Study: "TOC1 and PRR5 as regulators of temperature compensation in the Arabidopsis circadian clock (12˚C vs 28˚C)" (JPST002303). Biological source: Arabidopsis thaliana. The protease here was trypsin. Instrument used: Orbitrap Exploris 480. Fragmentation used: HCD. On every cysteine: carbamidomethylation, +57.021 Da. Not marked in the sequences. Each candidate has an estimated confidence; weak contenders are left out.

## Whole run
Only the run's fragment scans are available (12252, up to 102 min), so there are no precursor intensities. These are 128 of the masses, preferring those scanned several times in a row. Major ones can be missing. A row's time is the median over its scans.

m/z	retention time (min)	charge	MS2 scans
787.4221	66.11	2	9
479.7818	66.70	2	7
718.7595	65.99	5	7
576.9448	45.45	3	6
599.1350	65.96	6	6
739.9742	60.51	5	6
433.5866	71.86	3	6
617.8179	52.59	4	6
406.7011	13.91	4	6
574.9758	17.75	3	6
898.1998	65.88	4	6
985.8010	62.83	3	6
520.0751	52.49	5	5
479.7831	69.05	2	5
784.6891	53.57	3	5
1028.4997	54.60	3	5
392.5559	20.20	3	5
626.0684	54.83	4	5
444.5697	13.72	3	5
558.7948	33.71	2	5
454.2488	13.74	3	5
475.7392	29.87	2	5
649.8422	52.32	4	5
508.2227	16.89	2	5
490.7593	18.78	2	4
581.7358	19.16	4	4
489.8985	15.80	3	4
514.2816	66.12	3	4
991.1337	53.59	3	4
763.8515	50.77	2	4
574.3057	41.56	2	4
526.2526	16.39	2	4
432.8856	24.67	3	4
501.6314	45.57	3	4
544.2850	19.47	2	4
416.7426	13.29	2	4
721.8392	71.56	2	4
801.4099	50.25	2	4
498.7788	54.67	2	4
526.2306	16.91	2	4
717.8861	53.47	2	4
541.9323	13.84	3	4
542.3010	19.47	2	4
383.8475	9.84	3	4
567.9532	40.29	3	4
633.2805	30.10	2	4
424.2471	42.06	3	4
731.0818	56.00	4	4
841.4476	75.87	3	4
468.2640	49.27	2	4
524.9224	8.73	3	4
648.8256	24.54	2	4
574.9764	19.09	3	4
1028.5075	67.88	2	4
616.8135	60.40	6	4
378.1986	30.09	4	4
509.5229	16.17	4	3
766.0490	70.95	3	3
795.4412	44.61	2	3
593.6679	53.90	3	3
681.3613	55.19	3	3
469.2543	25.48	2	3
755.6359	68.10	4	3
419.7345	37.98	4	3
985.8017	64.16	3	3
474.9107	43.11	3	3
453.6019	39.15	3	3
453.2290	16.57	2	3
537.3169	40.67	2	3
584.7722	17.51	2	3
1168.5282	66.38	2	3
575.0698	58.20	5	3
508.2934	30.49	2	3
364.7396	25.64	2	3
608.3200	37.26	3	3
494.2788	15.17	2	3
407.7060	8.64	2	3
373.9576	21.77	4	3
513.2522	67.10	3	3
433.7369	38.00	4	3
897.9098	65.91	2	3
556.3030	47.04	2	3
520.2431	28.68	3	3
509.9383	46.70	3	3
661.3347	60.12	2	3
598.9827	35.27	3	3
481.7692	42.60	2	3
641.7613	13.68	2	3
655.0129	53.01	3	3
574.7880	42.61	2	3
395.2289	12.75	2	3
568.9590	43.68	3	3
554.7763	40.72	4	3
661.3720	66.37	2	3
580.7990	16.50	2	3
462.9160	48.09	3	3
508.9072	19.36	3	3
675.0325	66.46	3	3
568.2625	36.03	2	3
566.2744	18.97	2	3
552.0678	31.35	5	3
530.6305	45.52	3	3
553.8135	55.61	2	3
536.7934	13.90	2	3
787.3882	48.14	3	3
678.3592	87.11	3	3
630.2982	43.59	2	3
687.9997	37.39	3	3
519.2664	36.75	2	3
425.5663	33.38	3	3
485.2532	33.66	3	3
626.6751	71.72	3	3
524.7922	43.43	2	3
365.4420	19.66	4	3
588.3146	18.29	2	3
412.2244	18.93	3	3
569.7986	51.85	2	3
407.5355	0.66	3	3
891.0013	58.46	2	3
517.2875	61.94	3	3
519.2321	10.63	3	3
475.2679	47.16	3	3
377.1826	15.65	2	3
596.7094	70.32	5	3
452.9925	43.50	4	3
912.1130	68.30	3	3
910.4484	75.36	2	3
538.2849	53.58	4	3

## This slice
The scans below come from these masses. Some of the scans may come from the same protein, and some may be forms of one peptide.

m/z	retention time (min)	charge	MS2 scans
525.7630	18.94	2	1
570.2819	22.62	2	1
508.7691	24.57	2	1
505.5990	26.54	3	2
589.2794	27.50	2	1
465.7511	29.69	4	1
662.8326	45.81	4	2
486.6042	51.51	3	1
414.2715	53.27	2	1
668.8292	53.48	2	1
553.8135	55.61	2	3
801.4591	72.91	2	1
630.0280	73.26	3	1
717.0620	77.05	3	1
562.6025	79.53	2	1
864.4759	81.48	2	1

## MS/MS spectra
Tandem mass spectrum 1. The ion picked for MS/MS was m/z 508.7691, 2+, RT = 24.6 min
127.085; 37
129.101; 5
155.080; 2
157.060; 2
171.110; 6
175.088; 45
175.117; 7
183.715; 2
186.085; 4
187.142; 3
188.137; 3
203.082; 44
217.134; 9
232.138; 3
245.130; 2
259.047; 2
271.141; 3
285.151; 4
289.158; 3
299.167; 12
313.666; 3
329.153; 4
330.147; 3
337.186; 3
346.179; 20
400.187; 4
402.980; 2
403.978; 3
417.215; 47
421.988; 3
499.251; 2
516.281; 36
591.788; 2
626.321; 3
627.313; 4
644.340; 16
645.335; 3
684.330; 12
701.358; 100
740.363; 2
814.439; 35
Sequences that fit:
#1 AMIGQVAGGGR, 99%
Source protein: Large ribosomal subunit protein uL2z (RPL8A, P46286) (or a close relative)
Fragment annotation:
mz,ion
175.117,y1
232.138,y2
289.158,y3
346.179,y4
417.215,y5
516.281,y6
644.340,y7
701.358,y8
814.439,y9
203.082,b2
329.153,y4-NH3
400.187,y5-NH3
499.251,y6-NH3
627.313,y7-NH3
684.330,y8-NH3
175.088,a2
171.110,int IG
186.085,int GQ
217.134,int MI-CO
245.130,int MI
285.151,int GQV
299.167,int IGQ

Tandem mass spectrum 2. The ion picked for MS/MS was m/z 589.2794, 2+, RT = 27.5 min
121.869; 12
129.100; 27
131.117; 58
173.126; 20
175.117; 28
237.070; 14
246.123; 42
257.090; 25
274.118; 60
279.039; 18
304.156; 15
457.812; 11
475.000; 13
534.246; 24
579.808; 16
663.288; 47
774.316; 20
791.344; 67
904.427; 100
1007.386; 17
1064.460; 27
Sequences that fit:
#1 LCLQETEER, 99%
Source protein: Protein OBERON 3 (OBE3, Q94B71)
Fragment annotation:
mz,ion
175.117,y1
304.156,y2
534.246,y4
663.288,y5
791.344,y6
904.427,y7
1064.460,y8
274.118,b2
774.316,y6-NH3
246.123,a2

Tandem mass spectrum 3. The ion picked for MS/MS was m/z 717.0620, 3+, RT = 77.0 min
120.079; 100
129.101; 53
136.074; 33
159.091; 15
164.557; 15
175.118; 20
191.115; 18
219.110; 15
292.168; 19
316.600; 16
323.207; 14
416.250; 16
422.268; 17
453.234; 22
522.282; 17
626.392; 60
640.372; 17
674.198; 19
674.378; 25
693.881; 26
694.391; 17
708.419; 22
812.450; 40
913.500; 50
Sequences that fit:
#1 FAPPKVPGVDDLTGEPLIQR, 90%
Source protein: Adenylate kinase 3 (ADK2, Q9FK35)
Fragment annotation:
mz,ion
175.118,y1
416.250,y3
626.392,y5
812.450,y7
913.500,y8
219.110,b2
640.372,b6
191.115,a2
323.207,int PPK
120.079,immonium F

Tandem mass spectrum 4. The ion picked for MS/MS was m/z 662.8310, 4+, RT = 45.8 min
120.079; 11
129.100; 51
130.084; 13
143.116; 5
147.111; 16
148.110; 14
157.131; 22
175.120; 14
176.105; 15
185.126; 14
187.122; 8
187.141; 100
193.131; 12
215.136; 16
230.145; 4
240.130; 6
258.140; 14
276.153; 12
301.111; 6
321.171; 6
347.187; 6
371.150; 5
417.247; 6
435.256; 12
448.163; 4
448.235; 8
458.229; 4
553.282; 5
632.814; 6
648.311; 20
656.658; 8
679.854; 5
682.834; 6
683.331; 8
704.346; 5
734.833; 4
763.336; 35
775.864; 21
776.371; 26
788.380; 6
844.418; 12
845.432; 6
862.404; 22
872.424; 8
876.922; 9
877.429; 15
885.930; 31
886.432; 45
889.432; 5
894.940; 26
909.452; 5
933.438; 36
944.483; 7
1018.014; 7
Sequences that fit:
#1 ALEDGQFVTSNQPIRGTVNYHSSK, 90%
Source protein: Protein MODIFIER OF SNC1 1 (MOS1, Q9SB63)
Fragment annotation:
mz,ion
147.111,y1
321.171,y3
458.229,y4
679.854,y12 2+
844.418,y15 2+
894.940,y16 2+
944.483,y17 2+
1018.014,y18 2+
185.126,b2
129.100,y1-H2O
130.084,y1-NH3
885.930,y16-H2O 2+
886.432,y16-NH3 2+
157.131,a2
240.130,int GTV-H2O
258.140,int GTV
301.111,int DGQ
120.079,immonium F

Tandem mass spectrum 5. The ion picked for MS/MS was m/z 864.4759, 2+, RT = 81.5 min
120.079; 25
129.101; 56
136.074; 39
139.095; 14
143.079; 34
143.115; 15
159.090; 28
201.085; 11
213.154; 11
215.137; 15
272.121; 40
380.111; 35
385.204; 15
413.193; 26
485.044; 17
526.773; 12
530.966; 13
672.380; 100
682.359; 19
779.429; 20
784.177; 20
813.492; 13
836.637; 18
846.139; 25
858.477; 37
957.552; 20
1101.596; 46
Sequences that fit:
#1 AAEIELGSVSVPSLDIK, 90%
Source protein: Protein MODIFIER OF SNC1 1 (MOS1, Q9SB63)
Fragment annotation:
mz,ion
672.380,y6
858.477,y8
957.552,y9
1101.596,y11
143.079,b2
272.121,b3
385.204,b4
129.101,y1-H2O
201.085,int AE
413.193,int PSLD

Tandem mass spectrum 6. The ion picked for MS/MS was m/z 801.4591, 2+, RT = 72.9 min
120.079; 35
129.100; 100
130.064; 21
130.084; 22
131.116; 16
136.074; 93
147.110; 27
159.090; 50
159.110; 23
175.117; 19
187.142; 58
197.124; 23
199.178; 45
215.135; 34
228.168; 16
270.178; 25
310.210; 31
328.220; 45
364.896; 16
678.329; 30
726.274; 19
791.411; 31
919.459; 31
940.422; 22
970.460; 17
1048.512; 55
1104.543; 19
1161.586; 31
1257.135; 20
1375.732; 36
Sequences that fit:
#1 LITLLEQINSQTTK, 90%
Source protein: Double-stranded DNA-binding family protein (PDCD5, F4I354)
Fragment annotation:
mz,ion
147.110,y1
678.329,y6
791.411,y7
919.459,y8
1048.512,y9
1161.586,y10
1375.732,y12
328.220,b3
129.100,y1-H2O
130.084,y1-NH3
310.210,b3-H2O
199.178,a2

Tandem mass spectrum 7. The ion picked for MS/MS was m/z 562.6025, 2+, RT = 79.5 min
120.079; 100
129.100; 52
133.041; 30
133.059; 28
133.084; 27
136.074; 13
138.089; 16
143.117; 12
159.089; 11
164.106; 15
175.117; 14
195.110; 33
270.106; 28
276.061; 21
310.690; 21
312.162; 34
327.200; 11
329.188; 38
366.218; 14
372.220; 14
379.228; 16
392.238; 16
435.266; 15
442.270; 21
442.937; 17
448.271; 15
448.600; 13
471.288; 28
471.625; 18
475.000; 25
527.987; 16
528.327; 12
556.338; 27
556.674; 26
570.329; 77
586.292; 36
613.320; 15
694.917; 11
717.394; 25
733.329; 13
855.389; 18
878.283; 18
Sequences that fit: none found

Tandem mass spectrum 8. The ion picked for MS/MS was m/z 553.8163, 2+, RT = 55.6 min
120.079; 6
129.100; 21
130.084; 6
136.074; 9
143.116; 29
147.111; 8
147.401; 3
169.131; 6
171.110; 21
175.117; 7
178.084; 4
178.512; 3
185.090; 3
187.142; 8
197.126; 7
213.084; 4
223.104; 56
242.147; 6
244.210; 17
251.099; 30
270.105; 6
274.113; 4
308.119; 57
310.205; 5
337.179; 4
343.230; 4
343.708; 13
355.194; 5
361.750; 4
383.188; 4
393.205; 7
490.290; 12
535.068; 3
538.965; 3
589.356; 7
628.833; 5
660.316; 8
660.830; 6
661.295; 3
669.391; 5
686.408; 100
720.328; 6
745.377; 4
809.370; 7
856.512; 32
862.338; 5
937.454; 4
Sequences that fit:
#1 SYGLPVITTR, 99%
Source protein: Trifunctional UDP-glucose 4,6-dehydratase/UDP-4-keto-6-deoxy-D-glucose 3,5-epimerase/UDP-4-keto-L-rhamnose-reductase RHM1 (RHM1, Q9SYM5) (or a close relative)
Fragment annotation:
mz,ion
175.117,y1
490.290,y4
589.356,y5
686.408,y6
343.708,y6 2+
856.512,y8
251.099,b2
308.119,b3
223.104,a2
143.116,int GL-CO
169.131,int PV-CO
171.110,int GL
197.126,int PV
136.074,immonium Y

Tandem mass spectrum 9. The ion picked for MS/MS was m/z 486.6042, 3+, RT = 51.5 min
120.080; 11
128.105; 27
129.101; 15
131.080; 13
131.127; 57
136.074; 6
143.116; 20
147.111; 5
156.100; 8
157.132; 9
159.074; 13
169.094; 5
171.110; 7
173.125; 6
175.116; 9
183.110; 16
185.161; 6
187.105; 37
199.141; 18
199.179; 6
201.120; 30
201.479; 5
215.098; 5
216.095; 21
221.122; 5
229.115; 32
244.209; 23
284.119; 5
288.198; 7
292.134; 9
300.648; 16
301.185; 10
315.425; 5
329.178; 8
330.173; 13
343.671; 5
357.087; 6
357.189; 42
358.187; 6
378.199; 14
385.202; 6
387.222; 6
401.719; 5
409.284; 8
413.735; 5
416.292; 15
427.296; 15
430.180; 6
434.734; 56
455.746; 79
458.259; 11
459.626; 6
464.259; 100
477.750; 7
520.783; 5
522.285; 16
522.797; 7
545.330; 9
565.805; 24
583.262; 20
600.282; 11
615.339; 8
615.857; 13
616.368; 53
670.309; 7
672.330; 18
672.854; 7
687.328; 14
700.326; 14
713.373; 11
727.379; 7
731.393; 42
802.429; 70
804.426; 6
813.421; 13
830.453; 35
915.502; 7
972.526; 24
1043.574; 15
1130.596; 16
Sequences that fit:
#1 LDVSAGLADAELRK, 99%
Source protein: LOW protein: zinc finger CCCH domain protein (MYN8.5, Q9LV05)
Fragment annotation:
mz,ion
147.111,y1
416.292,y3
545.330,y4
616.368,y5
731.393,y6
802.429,y7
401.719,y7 2+
915.502,y8
458.259,y8 2+
972.526,y9
1043.574,y10
522.285,y10 2+
1130.596,y11
565.805,y11 2+
615.339,y12 2+
672.854,y13 2+
229.115,b2
727.379,b8
129.101,y1-H2O
201.120,a2
216.095,int SAG
329.178,int SAGL

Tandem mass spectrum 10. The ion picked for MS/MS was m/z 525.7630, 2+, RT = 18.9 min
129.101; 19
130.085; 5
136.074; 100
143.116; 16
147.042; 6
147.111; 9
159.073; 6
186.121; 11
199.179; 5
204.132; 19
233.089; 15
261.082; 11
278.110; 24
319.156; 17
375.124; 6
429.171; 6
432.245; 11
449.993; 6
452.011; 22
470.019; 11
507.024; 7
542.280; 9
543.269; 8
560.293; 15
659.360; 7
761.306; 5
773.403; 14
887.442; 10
Sequences that fit:
#1 YNNVQLDGK, 99%
Source protein: THO complex subunit 4B (ALY2, Q8L719)
Fragment annotation:
mz,ion
147.111,y1
204.132,y2
319.156,y3
432.245,y4
560.293,y5
659.360,y6
773.403,y7
887.442,y8
278.110,b2
129.101,y1-H2O
130.085,y1-NH3
186.121,y2-H2O
542.280,y5-H2O
543.269,y5-NH3
261.082,b2-NH3
375.124,b3-NH3
136.074,immonium Y

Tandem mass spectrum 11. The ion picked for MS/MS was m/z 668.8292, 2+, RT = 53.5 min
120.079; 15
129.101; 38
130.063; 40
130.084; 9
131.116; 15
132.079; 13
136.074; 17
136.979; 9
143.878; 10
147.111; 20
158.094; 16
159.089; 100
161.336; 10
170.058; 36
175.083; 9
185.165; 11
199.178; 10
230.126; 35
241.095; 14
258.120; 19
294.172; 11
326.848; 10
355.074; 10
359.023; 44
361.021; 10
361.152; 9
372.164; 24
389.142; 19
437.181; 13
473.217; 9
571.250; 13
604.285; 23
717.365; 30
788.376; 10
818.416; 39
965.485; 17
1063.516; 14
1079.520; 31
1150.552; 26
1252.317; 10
Sequences that fit:
#1 WANFTLEEQAK, 99%
Source protein: Trifunctional UDP-glucose 4,6-dehydratase/UDP-4-keto-6-deoxy-D-glucose 3,5-epimerase/UDP-4-keto-L-rhamnose-reductase RHM1 (RHM1, Q9SYM5)
Fragment annotation:
mz,ion
147.111,y1
604.285,y5
717.365,y6
818.416,y7
965.485,y8
1079.520,y9
1150.552,y10
258.120,b2
372.164,b3
129.101,y1-H2O
130.084,y1-NH3
230.126,a2
473.217,int TLEE
120.079,immonium F
159.089,immonium W

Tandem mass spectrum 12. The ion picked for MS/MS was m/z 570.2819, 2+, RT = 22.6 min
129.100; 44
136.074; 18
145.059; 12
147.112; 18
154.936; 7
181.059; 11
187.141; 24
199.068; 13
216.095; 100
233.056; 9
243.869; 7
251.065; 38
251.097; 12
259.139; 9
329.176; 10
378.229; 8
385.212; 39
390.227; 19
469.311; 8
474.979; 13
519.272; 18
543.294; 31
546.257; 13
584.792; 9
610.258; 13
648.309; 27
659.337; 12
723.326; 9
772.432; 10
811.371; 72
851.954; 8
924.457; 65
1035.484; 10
Sequences that fit:
#1 SQIYEEGSVK, 99%
Source protein: Protein MODIFIER OF SNC1 1 (MOS1, Q9SB63)
Fragment annotation:
mz,ion
147.112,y1
390.227,y4
519.272,y5
648.309,y6
811.371,y7
924.457,y8
216.095,b2
329.176,b3
129.100,y1-H2O
1035.484,y9-NH3
199.068,b2-NH3
145.059,int GS
136.074,immonium Y

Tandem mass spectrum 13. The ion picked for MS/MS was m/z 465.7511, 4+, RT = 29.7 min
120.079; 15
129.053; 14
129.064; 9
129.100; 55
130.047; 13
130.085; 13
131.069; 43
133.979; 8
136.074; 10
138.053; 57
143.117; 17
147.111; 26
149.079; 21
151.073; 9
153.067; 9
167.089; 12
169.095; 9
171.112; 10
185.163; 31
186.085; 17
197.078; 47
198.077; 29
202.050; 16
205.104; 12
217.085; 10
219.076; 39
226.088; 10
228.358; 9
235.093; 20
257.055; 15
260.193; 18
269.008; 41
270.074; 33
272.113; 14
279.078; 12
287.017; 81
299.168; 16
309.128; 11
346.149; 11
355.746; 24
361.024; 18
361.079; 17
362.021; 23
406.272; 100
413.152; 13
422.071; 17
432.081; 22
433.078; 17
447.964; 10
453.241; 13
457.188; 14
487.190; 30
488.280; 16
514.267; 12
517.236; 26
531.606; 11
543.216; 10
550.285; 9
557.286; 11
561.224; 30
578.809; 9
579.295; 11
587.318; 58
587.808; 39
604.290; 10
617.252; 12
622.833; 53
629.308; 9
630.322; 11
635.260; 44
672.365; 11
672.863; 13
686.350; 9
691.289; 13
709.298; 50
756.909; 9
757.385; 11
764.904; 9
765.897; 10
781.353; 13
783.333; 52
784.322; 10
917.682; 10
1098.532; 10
Sequences that fit:
#1 AM(ox)IGQVAGGGRTEKPMLK, 90%
Source protein: Large ribosomal subunit protein uL2z (RPL8A, P46286) (or a close relative)
Fragment annotation:
mz,ion
147.111,y1
260.193,y2
488.280,y4
587.318,y11 2+
622.833,y12 2+
672.365,y13 2+
764.904,y15 2+
219.076,b2
517.236,b5
129.100,y1-H2O
130.085,y1-NH3
453.241,b5-CH4SO
672.863,y13 2+ isotope

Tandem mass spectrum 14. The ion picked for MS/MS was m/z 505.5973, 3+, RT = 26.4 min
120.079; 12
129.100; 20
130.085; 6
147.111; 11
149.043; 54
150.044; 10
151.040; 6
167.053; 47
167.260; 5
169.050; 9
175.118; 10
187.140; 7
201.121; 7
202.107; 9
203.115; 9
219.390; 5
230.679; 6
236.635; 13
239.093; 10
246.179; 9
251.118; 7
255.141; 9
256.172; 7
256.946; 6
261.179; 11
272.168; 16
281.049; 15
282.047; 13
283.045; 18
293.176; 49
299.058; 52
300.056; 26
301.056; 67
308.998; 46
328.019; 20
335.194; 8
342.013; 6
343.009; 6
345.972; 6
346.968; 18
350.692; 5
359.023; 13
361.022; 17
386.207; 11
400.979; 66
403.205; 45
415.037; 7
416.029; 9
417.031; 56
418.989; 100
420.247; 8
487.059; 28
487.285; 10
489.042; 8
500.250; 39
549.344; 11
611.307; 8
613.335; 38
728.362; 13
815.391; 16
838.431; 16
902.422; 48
Sequences that fit:
#1 VRM(ox)PISSDLNNPR, 99%
Source protein: Trifunctional UDP-glucose 4,6-dehydratase/UDP-4-keto-6-deoxy-D-glucose 3,5-epimerase/UDP-4-keto-L-rhamnose-reductase RHM1 (RHM1, Q9SYM5) (or a close relative)
Fragment annotation:
mz,ion
175.118,y1
272.168,y2
386.207,y3
500.250,y4
613.335,y5
728.362,y6
815.391,y7
902.422,y8
256.172,b2
403.205,b3
202.107,b3 2+
350.692,b6 2+
255.141,y2-NH3
120.079,b2-NH3 2+
549.344,b5-CH4SO
838.431,b8-CH4SO

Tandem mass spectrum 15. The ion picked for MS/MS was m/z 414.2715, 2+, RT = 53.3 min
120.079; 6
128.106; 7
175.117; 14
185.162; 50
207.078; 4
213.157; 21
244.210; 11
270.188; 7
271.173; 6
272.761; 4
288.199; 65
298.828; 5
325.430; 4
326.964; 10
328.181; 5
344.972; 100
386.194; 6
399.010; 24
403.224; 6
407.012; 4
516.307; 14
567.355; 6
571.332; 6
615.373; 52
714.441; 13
Sequences that fit:
#1 IVVLDIR, 99%
Source protein: WD repeat-containing protein LWD2 (LWD2, Q38960)
Fragment annotation:
mz,ion
175.117,y1
288.199,y2
403.224,y3
516.307,y4
615.373,y5
714.441,y6
213.157,b2
270.188,y2-H2O
271.173,y2-NH3
386.194,y3-NH3
185.162,a2
328.181,int VLD

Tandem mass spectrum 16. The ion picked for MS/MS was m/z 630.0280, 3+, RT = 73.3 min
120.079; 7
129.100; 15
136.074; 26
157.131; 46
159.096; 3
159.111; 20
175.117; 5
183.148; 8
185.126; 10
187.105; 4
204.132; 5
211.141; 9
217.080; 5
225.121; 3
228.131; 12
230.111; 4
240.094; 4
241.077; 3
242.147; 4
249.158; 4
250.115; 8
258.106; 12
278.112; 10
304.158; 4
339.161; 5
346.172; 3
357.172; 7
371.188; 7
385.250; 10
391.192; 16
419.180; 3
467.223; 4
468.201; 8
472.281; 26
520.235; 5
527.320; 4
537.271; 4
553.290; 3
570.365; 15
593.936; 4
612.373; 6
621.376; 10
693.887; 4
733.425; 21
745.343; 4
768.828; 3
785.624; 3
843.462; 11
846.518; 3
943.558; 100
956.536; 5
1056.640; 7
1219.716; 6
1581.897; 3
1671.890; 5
Sequences that fit:
#1 AIQELNYIPLYGKPIR, 99%
Source protein: Polyadenylate-binding protein 2 (PAB2, P42731)
Fragment annotation:
mz,ion
175.117,y1
385.250,y3
570.365,y5
733.425,y6
846.518,y7
943.558,y8
472.281,y8 2+
1056.640,y9
1219.716,y10
185.126,b2
843.462,y14-H2O 2+
157.131,a2
183.148,int IP-CO
211.141,int IP
228.131,int LN
230.111,int QE-CO
240.094,int QE-H2O
242.147,int IQ
250.115,int NY-CO
258.106,int QE
278.112,int NY
339.161,int ELN-H2O
357.172,int ELN
371.188,int IQE
391.192,int LNY
520.235,int ELNY
136.074,immonium Y

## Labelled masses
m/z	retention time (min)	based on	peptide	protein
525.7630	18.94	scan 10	YNNVQLDGK	ALY2
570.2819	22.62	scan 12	SQIYEEGSVK	MOS1
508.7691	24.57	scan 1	AMIGQVAGGGR	RPL8A (or a close relative)
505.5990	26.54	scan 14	VRM(ox)PISSDLNNPR	RHM1 (or a close relative)
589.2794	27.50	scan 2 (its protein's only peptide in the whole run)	LCLQETEER	OBE3 (rests on one peptide)
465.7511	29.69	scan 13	AM(ox)IGQVAGGGRTEKPMLK	RPL8A (or a close relative)
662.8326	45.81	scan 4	ALEDGQFVTSNQPIRGTVNYHSSK	MOS1
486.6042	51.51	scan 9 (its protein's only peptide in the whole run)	LDVSAGLADAELRK	MYN8.5 (rests on one peptide)
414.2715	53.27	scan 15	IVVLDIR	LWD2
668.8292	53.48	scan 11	WANFTLEEQAK	RHM1
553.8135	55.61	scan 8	SYGLPVITTR	RHM1 (or a close relative)
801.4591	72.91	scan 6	LITLLEQINSQTTK	PDCD5
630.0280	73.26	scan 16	AIQELNYIPLYGKPIR	PAB2
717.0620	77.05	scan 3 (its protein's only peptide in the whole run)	FAPPKVPGVDDLTGEPLIQR	ADK2 (rests on one peptide)
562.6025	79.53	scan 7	unlabelled	-
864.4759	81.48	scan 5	AAEIELGSVSVPSLDIK	MOS1

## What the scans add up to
- Scans 1 and 13: 2 peptides of Large ribosomal subunit protein uL2z (RPL8A, P46286). These scans cover residues 164-181 of its 258 residues. Each could also come from a close relative.
- Scans 4, 5 and 12: 3 peptides of Protein MODIFIER OF SNC1 1 (MOS1, Q9SB63). These scans cover residues 711-720, 895-911 and 1100-1123 of its 1412 residues.
- Scans 8, 11 and 14: 3 peptides of Trifunctional UDP-glucose 4,6-dehydratase/UDP-4-keto-6-deoxy-D-glucose 3,5-epimerase/UDP-4-keto-L-rhamnose-reductase RHM1 (RHM1, Q9SYM5). These scans cover residues 176-185, 538-550 and 618-628 of its 669 residues. 2 of the peptides could also come from a close relative.